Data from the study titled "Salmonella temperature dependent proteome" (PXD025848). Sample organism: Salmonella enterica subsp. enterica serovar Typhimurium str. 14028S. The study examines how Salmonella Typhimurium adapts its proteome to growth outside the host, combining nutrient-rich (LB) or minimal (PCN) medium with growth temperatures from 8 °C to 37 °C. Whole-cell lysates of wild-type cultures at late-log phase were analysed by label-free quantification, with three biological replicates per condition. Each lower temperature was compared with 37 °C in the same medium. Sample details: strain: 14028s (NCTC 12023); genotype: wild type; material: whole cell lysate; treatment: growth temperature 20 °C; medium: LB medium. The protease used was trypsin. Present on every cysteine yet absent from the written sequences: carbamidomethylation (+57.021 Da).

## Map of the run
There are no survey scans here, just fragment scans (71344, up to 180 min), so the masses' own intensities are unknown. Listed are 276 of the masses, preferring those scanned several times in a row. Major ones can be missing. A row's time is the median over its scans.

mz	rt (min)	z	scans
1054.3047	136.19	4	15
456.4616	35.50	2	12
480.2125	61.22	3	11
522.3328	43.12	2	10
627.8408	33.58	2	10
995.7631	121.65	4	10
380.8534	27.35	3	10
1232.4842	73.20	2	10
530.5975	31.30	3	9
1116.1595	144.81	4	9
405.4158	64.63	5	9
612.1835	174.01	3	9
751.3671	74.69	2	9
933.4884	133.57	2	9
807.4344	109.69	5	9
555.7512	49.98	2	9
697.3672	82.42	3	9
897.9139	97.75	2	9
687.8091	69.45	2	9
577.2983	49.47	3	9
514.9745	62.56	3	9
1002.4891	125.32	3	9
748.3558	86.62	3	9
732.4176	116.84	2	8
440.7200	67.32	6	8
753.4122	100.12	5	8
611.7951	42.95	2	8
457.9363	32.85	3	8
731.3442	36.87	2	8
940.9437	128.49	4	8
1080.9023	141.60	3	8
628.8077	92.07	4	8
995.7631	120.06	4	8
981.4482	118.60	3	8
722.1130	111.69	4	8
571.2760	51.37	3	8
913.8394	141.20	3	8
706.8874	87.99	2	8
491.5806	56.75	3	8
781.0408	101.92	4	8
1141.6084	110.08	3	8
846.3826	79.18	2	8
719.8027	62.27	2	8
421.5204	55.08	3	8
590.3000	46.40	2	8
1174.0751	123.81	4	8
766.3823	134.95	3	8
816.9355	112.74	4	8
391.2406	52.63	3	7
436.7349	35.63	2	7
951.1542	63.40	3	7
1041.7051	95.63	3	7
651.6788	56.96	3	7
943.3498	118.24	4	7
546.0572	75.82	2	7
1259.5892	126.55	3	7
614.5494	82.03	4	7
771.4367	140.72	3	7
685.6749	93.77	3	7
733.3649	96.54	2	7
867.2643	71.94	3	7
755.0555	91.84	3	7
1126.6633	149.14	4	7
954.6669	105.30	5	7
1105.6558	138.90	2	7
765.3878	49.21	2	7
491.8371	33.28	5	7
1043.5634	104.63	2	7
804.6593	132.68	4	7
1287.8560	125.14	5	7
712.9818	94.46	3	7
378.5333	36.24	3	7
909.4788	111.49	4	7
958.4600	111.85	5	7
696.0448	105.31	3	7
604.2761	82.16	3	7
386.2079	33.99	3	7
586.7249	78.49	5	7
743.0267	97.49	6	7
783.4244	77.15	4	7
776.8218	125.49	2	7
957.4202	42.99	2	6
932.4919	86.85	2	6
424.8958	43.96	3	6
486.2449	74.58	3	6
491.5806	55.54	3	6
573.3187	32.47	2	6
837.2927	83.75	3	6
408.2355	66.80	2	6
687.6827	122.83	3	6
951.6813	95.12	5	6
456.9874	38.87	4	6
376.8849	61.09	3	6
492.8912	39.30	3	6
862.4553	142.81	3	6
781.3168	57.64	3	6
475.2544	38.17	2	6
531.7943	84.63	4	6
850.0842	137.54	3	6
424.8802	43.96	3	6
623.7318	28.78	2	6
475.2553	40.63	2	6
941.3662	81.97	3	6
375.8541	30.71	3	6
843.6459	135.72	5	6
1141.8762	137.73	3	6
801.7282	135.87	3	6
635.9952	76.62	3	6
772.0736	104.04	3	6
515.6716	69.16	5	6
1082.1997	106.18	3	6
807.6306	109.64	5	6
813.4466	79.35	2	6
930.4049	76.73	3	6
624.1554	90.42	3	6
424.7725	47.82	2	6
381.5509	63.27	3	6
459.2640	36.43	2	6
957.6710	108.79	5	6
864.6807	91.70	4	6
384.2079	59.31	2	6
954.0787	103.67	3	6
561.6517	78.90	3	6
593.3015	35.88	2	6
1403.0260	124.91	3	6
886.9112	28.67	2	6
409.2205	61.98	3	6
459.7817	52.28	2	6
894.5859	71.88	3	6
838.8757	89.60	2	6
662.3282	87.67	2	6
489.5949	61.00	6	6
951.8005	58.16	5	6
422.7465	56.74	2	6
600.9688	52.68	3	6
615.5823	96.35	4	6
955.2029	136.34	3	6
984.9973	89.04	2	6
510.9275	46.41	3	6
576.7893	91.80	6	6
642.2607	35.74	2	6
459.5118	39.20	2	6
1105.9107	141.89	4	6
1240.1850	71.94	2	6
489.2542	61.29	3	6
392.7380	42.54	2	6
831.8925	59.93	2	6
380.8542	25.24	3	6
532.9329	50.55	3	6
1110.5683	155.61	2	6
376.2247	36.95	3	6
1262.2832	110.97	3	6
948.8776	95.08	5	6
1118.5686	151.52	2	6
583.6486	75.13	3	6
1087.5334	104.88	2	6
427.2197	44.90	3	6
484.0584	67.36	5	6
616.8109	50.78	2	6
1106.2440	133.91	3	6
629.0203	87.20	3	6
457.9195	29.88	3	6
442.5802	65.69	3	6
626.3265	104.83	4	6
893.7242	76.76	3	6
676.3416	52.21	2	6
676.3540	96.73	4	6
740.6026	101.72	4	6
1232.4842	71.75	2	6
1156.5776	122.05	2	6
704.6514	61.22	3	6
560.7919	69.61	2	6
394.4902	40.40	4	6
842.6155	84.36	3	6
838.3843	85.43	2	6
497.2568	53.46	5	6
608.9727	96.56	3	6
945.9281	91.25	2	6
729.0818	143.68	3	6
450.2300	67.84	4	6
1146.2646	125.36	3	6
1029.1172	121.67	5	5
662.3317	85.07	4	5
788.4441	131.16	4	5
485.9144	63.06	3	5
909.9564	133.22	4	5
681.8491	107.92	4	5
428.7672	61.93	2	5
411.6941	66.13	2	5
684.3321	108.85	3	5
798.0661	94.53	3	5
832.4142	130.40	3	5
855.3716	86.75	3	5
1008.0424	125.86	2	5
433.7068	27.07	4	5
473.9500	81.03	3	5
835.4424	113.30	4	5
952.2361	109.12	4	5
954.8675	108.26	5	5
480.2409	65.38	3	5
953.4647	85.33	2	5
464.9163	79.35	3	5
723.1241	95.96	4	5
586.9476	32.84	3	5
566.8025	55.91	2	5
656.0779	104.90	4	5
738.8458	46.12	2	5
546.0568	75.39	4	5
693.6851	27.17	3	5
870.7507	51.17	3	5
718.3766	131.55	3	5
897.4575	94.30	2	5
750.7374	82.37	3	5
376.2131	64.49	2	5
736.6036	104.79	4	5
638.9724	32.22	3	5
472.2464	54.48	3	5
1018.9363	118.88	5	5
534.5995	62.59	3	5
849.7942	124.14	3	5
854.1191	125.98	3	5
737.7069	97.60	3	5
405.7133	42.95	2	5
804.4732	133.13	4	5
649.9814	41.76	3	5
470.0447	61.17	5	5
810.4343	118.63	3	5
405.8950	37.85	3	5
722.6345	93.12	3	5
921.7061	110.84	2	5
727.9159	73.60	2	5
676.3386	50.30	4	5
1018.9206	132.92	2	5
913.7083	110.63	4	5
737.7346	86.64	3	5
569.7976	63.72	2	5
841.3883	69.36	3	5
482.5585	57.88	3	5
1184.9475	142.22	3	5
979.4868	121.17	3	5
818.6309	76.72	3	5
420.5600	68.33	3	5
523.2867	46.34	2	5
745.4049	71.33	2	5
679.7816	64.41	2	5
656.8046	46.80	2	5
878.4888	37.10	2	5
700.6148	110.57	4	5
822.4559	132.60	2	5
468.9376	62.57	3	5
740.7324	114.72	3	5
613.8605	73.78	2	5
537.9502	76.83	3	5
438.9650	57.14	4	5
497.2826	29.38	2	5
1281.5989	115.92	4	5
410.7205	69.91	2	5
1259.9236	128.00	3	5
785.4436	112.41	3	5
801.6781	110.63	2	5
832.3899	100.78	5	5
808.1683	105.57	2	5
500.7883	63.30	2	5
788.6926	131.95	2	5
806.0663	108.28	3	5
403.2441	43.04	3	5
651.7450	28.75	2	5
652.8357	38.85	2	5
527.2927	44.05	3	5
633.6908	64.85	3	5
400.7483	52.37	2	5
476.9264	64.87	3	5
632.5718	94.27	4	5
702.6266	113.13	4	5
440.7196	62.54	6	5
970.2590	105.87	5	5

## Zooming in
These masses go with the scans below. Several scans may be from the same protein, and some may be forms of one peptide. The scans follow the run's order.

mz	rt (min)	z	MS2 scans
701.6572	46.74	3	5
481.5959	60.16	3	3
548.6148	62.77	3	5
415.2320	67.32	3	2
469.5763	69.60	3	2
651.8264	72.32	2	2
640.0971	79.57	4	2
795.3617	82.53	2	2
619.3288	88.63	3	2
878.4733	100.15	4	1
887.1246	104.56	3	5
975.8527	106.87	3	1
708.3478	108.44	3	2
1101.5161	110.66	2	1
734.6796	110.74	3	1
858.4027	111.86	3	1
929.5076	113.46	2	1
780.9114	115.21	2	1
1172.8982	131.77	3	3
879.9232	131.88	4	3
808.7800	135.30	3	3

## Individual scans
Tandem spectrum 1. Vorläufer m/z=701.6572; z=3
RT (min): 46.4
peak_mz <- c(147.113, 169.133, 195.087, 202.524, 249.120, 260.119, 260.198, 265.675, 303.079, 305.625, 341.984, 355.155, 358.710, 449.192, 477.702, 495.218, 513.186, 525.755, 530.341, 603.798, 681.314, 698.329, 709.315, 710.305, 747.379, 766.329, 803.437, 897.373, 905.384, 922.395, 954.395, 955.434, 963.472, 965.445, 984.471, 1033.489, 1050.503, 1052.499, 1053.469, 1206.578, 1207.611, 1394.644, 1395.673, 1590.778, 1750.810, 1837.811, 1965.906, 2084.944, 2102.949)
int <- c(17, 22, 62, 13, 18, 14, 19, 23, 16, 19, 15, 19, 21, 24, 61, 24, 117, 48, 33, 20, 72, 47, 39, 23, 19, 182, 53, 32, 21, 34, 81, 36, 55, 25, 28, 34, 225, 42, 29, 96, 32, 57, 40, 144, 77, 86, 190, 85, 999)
ID: HGASCPVGMGVSCSADRNIK
Est. probability: 0.99
Peaks accounted for:
147.113 → y1
195.087 → b2
260.198 → y2
265.675 → y4²⁺
305.625 → b6²⁺
355.155 → b7²⁺
358.710 → y6²⁺
449.192 → b9²⁺
477.702 → b10²⁺
513.186 → b5
525.755 → y9²⁺
530.341 → y4
603.798 → y11²⁺
681.314 → a7
709.315 → b7
766.329 → b8
803.437 → y7
897.373 → b9
922.395 → b18²⁺
954.395 → b10
963.472 → y8
1033.489 → y9-NH3
1050.503 → y9
1053.469 → b11
1206.578 → y11
1394.644 → y13
1590.778 → y15
1750.810 → y16
1837.811 → y17
1965.906 → y19
2102.949 → precursor

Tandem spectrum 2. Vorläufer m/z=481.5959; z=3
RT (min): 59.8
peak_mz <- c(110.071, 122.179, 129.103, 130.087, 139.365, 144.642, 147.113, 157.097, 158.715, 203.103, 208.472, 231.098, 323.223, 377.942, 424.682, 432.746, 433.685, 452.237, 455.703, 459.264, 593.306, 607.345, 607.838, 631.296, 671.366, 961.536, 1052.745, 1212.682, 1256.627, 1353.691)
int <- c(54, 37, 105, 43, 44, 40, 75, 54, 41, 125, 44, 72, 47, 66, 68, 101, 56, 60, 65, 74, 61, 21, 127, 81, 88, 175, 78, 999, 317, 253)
ID: TEGLLRDAQGVGAR
Est. probability: 0.55
Peaks accounted for:
203.103 → a2
231.098 → b2
459.264 → y5
671.366 → y13²⁺
1212.682 → y12

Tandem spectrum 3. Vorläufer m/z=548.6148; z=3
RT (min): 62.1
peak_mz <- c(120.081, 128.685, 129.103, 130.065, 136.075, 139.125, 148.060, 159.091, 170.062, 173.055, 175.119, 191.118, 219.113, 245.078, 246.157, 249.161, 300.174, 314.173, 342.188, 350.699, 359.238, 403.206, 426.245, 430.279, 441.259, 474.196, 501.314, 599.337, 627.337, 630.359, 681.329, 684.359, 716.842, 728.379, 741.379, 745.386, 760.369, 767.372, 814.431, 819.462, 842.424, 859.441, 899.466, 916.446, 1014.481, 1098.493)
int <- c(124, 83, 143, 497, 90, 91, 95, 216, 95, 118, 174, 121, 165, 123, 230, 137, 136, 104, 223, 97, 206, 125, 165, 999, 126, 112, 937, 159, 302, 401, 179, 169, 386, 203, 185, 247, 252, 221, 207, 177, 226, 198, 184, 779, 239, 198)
ID: GQRVWTGGGDEAALAR
Est. probability: 0.99
Peaks accounted for:
159.091 → imm W
173.055 → internal-GD
175.119 → y1
245.078 → internal-DE
246.157 → y2
314.173 → b5²⁺
342.188 → b3
359.238 → y3
430.279 → y4
441.259 → b4
501.314 → y5
627.337 → b5
630.359 → y6
728.379 → b6
745.386 → y7
814.431 → a8
842.424 → b8
859.441 → y9
916.446 → y10
1014.481 → b10

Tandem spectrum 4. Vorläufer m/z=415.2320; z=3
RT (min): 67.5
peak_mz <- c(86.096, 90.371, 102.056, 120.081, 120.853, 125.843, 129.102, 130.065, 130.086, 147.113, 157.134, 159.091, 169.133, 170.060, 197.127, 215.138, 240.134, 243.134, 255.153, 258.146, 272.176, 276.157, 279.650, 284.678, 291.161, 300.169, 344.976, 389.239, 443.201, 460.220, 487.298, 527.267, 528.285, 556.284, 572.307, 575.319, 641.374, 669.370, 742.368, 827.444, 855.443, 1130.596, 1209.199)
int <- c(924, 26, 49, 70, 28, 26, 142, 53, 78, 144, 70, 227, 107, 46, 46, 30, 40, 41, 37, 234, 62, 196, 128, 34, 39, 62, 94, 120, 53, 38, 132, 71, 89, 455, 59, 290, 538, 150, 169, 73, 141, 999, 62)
ID: INRDGIWIEK
Est. probability: 0.99
Peaks accounted for:
86.096 → imm L/I
102.056 → imm E
129.102 → y1-H2O
130.086 → y1-NH3
147.113 → y1
159.091 → imm W
215.138 → internal-IE-CO
243.134 → internal-IE
258.146 → y2-H2O
272.176 → internal-IW-CO
276.157 → y2
279.650 → y4-NH3²⁺
300.169 → internal-IW
389.239 → y3
443.201 → internal-NRDG
556.284 → b5
575.319 → y4
641.374 → a6
669.370 → b6
855.443 → b7
1130.596 → y9

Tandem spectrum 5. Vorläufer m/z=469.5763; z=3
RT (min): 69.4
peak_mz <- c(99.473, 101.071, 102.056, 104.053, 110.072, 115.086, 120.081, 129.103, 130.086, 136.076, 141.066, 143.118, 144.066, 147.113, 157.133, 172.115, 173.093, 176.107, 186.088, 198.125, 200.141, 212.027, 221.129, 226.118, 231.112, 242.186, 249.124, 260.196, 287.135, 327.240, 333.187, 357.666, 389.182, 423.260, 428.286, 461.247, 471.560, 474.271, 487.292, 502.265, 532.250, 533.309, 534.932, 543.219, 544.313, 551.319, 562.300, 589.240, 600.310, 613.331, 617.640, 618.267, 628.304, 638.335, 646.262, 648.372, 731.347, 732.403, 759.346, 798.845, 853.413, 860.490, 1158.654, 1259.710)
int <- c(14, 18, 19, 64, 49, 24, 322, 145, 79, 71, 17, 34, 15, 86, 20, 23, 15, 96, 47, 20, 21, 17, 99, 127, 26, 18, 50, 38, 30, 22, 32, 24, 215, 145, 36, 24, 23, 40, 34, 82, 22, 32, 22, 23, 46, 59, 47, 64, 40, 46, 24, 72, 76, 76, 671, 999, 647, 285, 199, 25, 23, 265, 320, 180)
ID: MDRGEGLPQYIK
Est. probability: 0.99
Peaks accounted for:
101.071 → imm Q
102.056 → imm E
104.053 → imm M
129.103 → y1-H2O
130.086 → y1-NH3
136.076 → imm Y
147.113 → y1
242.186 → y2-H2O
260.196 → y2
389.182 → internal-PQY
423.260 → y3
502.265 → internal-LPQY
533.309 → y4-H2O
551.319 → y4
589.240 → b5
618.267 → a6
638.335 → y11²⁺
646.262 → b6
648.372 → y5
731.347 → a7
759.346 → b7
Apparently also in the isolation window: FTANIKGLTQASR, 3+, precursor 469.60. Ions: b2 249.124, y3 333.187, y4 461.247, b7 732.403, y8 860.490, y11 1158.654, y12 1259.710

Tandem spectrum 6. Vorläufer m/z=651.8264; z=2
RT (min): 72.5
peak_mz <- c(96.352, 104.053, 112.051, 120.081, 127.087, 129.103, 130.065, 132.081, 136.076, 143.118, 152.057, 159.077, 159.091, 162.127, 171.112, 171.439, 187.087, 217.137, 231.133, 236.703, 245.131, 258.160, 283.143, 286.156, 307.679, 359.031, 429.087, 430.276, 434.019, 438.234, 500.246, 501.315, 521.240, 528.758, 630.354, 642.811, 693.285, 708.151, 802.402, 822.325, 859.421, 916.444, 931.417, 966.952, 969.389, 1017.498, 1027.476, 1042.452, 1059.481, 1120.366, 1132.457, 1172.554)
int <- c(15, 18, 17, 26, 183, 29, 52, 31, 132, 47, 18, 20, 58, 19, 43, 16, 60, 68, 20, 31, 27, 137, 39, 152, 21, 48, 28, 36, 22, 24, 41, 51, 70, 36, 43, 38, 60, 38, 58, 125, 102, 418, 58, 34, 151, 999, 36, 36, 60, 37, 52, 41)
Compared with scan 3, the neutral mass is about 341.18 Da lighter. The peaks in common include that scan's y4, y5, y6, y9 and y10. Moved by the same mass: that scan's b5 to 286.156 (b2 here).
ID: VWTGGGDEAALAR
Est. probability: 0.99
Peaks accounted for:
159.077 → internal-TG
159.091 → imm W
258.160 → a2
286.156 → b2
430.276 → y4
500.246 → y11-H2O²⁺
501.315 → y5
630.354 → y6
642.811 → precursor-H2O²⁺
802.402 → y8
859.421 → y9
916.444 → y10
1017.498 → y11

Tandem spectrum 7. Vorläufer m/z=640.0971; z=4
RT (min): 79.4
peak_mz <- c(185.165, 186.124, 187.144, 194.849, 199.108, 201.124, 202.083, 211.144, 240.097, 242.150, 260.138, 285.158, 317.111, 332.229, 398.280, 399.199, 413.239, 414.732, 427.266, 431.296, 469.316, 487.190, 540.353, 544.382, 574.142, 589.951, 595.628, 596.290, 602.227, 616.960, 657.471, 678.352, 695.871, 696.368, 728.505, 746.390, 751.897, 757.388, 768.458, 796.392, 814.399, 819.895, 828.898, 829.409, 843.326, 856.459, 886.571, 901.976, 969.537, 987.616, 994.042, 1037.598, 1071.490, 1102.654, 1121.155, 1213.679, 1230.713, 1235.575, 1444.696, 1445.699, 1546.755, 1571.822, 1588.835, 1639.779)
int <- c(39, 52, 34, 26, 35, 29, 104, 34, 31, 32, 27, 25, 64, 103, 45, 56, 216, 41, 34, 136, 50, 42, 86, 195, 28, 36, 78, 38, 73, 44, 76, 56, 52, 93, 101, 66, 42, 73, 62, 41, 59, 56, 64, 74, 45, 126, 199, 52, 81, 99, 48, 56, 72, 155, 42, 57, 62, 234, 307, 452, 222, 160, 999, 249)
ID: NSDIAAKGVLPTCQDTGTAIIVGKK
Est. probability: 0.99
Peaks accounted for:
186.124 → internal-KG
199.108 → internal-PT
202.083 → b2
211.144 → internal-LP
317.111 → b3
332.229 → y3
398.280 → internal-KGVL
431.296 → y4
544.382 → y5
602.227 → internal-PTCQD
657.471 → y6
695.871 → y13²⁺
728.505 → y7
746.390 → y14²⁺
757.388 → b8
856.459 → b9
886.571 → y9
969.537 → b10
987.616 → y10
1102.654 → y11
1121.155 → y22²⁺
1213.679 → y12-NH3
1230.713 → y12
1571.822 → y15-NH3
1588.835 → y15

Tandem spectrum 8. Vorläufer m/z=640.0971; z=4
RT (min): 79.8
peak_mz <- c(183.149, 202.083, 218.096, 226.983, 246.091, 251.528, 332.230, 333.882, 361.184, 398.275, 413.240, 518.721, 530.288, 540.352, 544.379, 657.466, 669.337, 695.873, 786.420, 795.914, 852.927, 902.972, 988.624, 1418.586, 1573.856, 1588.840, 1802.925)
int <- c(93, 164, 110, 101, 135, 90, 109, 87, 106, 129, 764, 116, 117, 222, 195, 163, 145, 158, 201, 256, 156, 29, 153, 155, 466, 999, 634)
The same precursor as scan 7 and at about the same time. The peaks in common include that scan's b2, y3, y5, y6, y13²⁺ and y15.
ID: NSDIAAKGVLPTCQDTGTAIIVGKK
Est. probability: 0.90
Peaks accounted for:
202.083 → b2
332.230 → y3
398.275 → internal-KGVL
530.288 → y15³⁺
544.379 → y5
657.466 → y6
695.873 → y13²⁺
1588.840 → y15

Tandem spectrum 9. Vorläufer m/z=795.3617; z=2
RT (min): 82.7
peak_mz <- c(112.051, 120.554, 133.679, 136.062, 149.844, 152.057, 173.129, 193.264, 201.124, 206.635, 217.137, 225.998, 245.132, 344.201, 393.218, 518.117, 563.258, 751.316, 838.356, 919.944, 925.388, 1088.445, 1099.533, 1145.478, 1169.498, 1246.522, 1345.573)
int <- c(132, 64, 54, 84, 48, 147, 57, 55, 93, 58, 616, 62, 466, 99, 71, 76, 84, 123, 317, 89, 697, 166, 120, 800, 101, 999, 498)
ID: MIVTGYSSGMVECR
Est. probability: 0.99
Peaks accounted for:
173.129 → internal-VT-CO
201.124 → internal-VT
217.137 → a2
245.132 → b2
344.201 → b3
563.258 → y4
751.316 → y6
838.356 → y7
925.388 → y8
1088.445 → y9
1145.478 → y10
1246.522 → y11
1345.573 → y12

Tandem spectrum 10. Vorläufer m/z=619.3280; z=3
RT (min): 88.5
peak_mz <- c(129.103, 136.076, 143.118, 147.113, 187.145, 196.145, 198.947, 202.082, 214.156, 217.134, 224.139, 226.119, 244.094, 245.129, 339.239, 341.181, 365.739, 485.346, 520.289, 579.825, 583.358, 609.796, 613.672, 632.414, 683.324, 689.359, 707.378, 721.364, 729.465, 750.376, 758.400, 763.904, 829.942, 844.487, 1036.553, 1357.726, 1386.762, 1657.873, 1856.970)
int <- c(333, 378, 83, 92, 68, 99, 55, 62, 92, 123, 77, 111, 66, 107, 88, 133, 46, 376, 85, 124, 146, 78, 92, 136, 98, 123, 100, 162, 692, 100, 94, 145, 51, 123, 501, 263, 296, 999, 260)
ID: SNKPFFYQDPFPLKK
Est. probability: 0.99
Peaks accounted for:
129.103 → y1-H2O
136.076 → imm Y
147.113 → y1
202.082 → b2
339.239 → internal-PLK
485.346 → y4
520.289 → internal-KPFF
583.358 → internal-PFPLK
632.414 → y5
721.364 → b6
729.465 → y6
763.904 → y12²⁺
844.487 → y7

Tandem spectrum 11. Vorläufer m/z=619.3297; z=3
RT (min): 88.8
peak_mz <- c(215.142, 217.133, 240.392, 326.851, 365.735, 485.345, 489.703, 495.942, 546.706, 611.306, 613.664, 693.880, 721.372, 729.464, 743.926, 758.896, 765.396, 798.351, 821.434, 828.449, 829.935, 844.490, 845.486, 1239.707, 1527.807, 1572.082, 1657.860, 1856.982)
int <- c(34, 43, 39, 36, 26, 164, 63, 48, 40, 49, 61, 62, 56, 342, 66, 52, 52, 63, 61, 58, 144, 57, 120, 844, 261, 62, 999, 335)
The same precursor as scan 10 and at about the same time. The peaks in common include scan 10's b6, y4, y6 and y7.
ID: SNKPFFYQDPFPLKK
Est. probability: 0.90
Peaks accounted for:
485.345 → y4
613.664 → precursor-NH3³⁺
721.372 → b6
729.464 → y6
844.490 → y7

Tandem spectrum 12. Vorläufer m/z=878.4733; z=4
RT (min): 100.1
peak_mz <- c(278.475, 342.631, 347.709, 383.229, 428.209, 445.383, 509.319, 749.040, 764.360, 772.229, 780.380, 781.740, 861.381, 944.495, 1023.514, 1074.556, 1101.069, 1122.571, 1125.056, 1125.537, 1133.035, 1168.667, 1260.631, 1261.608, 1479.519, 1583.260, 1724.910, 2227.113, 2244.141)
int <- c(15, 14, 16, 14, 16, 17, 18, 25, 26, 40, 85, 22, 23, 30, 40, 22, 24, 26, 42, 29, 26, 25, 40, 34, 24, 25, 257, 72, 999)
ID: AGITLALTELNAVPTSAYPTPASRPGNSRLNTEK
Est. probability: 0.60
Peaks accounted for:
781.740 → y22³⁺
944.495 → y17²⁺
1023.514 → y19²⁺
1122.571 → y21²⁺
1168.667 → b12
1724.910 → y16
2227.113 → y21-NH3
2244.141 → y21

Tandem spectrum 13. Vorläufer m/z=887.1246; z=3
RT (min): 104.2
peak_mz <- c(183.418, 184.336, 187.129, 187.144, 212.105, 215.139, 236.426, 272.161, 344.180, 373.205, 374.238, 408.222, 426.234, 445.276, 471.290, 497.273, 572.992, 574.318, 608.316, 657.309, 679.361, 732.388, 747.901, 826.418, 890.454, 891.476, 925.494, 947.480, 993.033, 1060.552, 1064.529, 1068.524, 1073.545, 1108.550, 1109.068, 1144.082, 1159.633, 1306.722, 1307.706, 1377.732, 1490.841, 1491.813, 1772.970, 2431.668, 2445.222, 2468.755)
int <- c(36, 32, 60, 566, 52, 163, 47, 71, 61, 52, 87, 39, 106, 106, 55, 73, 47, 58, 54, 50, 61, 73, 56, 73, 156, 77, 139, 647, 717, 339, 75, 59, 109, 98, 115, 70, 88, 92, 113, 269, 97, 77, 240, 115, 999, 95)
ID: TLGTAACPPYHIAFVIGGTSAEANLK
Est. probability: 0.99
Peaks accounted for:
187.144 → a2
215.139 → b2
272.161 → b3
373.205 → b4
374.238 → y3
408.222 → y8-H2O²⁺
426.234 → b5-H2O
445.276 → y4
497.273 → b6-H2O
574.318 → y5
608.316 → internal-PPYHI
657.309 → b7-H2O
679.361 → internal-PPYHIA
732.388 → y7
890.454 → y9
947.480 → y10
993.033 → y19²⁺
1060.552 → y11
1064.529 → y20-NH3²⁺
1108.550 → y21²⁺
1144.082 → y22²⁺
1159.633 → y12
1306.722 → y13
1377.732 → y14
1490.841 → y15
2445.222 → y24

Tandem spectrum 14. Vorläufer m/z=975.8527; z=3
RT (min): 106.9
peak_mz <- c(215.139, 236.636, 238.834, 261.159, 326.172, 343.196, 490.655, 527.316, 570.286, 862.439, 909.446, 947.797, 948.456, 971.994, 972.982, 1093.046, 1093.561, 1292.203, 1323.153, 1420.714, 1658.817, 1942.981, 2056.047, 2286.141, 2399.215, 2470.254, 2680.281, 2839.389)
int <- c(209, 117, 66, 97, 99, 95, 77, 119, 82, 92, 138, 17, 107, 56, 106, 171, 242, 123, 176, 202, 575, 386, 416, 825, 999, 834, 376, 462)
ID: AGITLALTELNAVPTSAYPTPASRPGNSR
Est. probability: 0.90
Peaks accounted for:
215.139 → internal-IT
343.196 → b4
527.316 → b6
971.994 → y19²⁺
1093.046 → y21²⁺
1658.817 → y16
1942.981 → y19
2056.047 → y20
2286.141 → y22
2399.215 → y23
2470.254 → y24

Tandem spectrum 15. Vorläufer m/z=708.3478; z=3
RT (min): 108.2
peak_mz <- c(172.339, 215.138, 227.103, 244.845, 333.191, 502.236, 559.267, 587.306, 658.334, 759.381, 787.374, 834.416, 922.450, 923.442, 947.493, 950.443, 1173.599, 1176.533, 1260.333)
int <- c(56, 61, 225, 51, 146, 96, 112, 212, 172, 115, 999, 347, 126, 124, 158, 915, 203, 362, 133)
ID: RLECVEYPELGMEAIWK
Est. probability: 0.90
Peaks accounted for:
227.103 → internal-PE
333.191 → y2
502.236 → internal-LECV
559.267 → b4
587.306 → y10²⁺
658.334 → b5
759.381 → y6-H2O
787.374 → b6
834.416 → y7
922.450 → a7
947.493 → y8
950.443 → b7
1173.599 → y10
1176.533 → b9

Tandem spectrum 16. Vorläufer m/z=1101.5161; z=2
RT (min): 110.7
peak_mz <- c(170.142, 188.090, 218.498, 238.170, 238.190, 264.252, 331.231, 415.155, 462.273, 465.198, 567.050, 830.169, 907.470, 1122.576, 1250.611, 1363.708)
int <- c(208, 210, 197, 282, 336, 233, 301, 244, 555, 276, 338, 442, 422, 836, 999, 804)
ID: MDSYVDQLQSQGGSMIMLAK
Est. probability: 0.90
Peaks accounted for:
331.231 → y3
462.273 → y4
465.198 → internal-DSYV
907.470 → y9
1122.576 → y11
1250.611 → y12
1363.708 → y13

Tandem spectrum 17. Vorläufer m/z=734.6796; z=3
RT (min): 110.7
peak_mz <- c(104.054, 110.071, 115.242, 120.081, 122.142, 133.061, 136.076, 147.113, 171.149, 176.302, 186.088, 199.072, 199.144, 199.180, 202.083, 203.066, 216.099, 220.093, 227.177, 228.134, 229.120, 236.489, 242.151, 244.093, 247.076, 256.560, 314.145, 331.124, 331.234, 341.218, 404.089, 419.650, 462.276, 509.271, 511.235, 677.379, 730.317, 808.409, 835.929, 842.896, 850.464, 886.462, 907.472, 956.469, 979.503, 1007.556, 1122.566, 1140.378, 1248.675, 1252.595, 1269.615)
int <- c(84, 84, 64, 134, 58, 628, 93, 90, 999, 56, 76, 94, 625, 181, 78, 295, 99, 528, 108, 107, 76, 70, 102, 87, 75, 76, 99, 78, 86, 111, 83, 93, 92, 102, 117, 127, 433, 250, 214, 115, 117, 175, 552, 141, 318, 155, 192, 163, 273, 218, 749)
The same neutral mass as scan 16, in a different charge state and at about the same time. Shared peaks include scan 16's y3, y4, y9 and y11.
ID: MDSYVDQLQSQGGSMIMLAK
Est. probability: 0.90
Peaks accounted for:
104.054 → imm M
136.076 → imm Y
147.113 → y1
247.076 → b2
331.234 → y3
462.276 → y4
509.271 → y10-H2O²⁺
850.464 → y8
907.472 → y9
1122.566 → y11

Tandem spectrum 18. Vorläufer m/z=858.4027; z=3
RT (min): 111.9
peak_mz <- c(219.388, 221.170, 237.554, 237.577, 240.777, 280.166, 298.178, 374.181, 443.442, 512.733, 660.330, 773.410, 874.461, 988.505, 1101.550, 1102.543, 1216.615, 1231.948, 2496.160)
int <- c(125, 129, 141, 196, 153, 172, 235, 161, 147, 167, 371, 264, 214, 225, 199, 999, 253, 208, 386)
ID: ASGWANDDAVNEQINNTIEDAVAR
Est. probability: 0.60
Peaks accounted for:
660.330 → y6
773.410 → y7
874.461 → y8
988.505 → y9
1102.543 → y10

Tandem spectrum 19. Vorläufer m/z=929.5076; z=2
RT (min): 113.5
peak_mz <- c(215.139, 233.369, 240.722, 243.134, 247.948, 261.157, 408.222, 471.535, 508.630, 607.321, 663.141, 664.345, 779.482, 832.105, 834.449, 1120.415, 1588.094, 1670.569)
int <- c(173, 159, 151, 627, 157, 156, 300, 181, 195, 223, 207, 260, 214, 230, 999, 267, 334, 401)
ID: ELLLEAQNLGLGAQFGGK
Est. probability: 0.90
Peaks accounted for:
215.139 → a2
243.134 → b2
261.157 → y3
408.222 → y4
607.321 → y6
664.345 → y7
834.449 → y9

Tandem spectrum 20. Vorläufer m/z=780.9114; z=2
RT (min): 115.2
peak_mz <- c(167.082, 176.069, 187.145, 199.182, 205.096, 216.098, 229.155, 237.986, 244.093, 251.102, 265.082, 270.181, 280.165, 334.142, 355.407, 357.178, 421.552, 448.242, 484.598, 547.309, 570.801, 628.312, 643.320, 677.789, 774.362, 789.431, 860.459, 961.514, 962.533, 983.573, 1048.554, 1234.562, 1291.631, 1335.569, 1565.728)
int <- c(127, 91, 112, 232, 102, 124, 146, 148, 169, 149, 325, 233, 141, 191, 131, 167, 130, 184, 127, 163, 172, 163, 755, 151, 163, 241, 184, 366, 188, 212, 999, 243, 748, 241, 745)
ID: none found

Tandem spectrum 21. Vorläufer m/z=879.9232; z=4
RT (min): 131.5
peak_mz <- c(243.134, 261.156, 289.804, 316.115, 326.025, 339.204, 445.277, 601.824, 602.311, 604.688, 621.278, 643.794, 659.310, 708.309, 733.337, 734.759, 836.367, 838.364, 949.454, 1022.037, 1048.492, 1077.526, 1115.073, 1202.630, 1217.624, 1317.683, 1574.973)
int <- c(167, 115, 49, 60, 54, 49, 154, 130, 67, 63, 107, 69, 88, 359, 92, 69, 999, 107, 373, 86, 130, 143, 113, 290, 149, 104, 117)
ID: IEVEDFPAFILVDDKGNDFFQQIQSSQCAR
Est. probability: 0.90
Peaks accounted for:
243.134 → b2
621.278 → y5
708.309 → y6
733.337 → b6
836.367 → y7
949.454 → y8
1048.492 → b9
1077.526 → y9

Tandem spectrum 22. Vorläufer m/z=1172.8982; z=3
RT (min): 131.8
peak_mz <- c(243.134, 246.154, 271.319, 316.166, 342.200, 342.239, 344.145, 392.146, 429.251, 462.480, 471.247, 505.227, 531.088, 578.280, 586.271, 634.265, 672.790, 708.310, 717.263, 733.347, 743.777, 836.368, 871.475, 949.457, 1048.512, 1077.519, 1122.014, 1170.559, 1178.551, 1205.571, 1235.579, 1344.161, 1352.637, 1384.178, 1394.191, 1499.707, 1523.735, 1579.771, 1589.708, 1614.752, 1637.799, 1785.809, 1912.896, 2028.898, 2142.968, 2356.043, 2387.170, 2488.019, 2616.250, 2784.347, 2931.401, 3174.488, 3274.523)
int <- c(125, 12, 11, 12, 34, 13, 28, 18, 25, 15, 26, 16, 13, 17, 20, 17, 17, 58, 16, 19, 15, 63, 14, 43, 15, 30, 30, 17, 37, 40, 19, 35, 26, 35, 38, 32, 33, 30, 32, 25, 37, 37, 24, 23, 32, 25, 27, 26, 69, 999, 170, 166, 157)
The same neutral mass as scan 21, at another charge and at about the same time. The peaks in common include that scan's b2, b6, b9, y6, y7, y8 and y9.
ID: IEVEDFPAFILVDDKGNDFFQQIQSSQCAR
Est. probability: 0.99
Peaks accounted for:
243.134 → b2
246.154 → y2
316.166 → internal-FPA
342.200 → b3
344.145 → internal-VED
392.146 → internal-EDF
429.251 → internal-PAFI
471.247 → b4
586.271 → b5
708.310 → y6
733.347 → b6
836.368 → y7
949.457 → y8
1048.512 → b9
1077.519 → y9
1122.014 → y19²⁺
1178.551 → y20²⁺
1205.571 → y10
1344.161 → y23²⁺
1352.637 → y11
1384.178 → y24-NH3²⁺
1499.707 → y12
1523.735 → y26²⁺
1614.752 → y13
1637.799 → y28²⁺
1785.809 → y15
2028.898 → y17
2616.250 → y22
2784.347 → y24
2931.401 → y25
3274.523 → y28

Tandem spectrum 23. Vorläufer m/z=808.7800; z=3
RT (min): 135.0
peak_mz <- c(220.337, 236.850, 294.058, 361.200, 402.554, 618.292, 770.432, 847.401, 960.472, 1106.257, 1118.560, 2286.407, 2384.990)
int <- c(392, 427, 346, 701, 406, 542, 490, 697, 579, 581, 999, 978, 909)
ID: APAVLATGVGSIAVVSAITQAADWR
Est. probability: 0.60
Peaks accounted for:
361.200 → y2
618.292 → y5
847.401 → y7
960.472 → y8
1118.560 → y10

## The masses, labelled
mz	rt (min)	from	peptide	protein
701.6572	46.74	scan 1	HGASCPVGMGVSCSADRNIK	fumA
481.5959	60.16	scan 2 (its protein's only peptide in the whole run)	TEGLLRDAQGVGAR (uncertain)	Cytoplasmic protein (A0A0F6BAV8), if the peptide is right (rests on one peptide)
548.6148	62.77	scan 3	GQRVWTGGGDEAALAR	fumA
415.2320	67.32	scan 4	INRDGIWIEK	fumA
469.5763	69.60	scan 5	MDRGEGLPQYIK	fumA
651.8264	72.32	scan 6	VWTGGGDEAALAR	fumA
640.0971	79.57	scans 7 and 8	NSDIAAKGVLPTCQDTGTAIIVGKK	fumA
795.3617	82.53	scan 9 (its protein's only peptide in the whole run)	MIVTGYSSGMVECR	Cytoplasmic protein (A0A0F6B2X2) (rests on one peptide)
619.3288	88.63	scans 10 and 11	SNKPFFYQDPFPLKK	fumA
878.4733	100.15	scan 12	AGITLALTELNAVPTSAYPTPASRPGNSRLNTEK (uncertain)	rfbD, if the peptide is right
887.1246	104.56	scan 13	TLGTAACPPYHIAFVIGGTSAEANLK	fumA
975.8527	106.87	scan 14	AGITLALTELNAVPTSAYPTPASRPGNSR	rfbD
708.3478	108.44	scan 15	RLECVEYPELGMEAIWK	fumA
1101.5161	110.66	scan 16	MDSYVDQLQSQGGSMIMLAK	fumA
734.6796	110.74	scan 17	MDSYVDQLQSQGGSMIMLAK	fumA
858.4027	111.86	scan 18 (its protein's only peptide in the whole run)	ASGWANDDAVNEQINNTIEDAVAR (uncertain)	ybiI, if the peptide is right (rests on one peptide)
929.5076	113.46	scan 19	ELLLEAQNLGLGAQFGGK	fumA
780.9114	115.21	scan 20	unknown	-
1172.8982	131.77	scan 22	IEVEDFPAFILVDDKGNDFFQQIQSSQCAR	a variant or close relative of fumA
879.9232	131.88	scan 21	IEVEDFPAFILVDDKGNDFFQQIQSSQCAR	a variant or close relative of fumA
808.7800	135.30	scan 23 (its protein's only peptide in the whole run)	APAVLATGVGSIAVVSAITQAADWR (uncertain)	thiE, if the peptide is right (rests on one peptide)

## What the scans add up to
- Scans 1, 3, 4, 5, 6, 7, 8, 10, 11, 13, 15, 16, 17, 19, 21 and 22: 12 peptides of Fumarate hydratase class I, aerobic (fumA, P40720) or of its close relatives.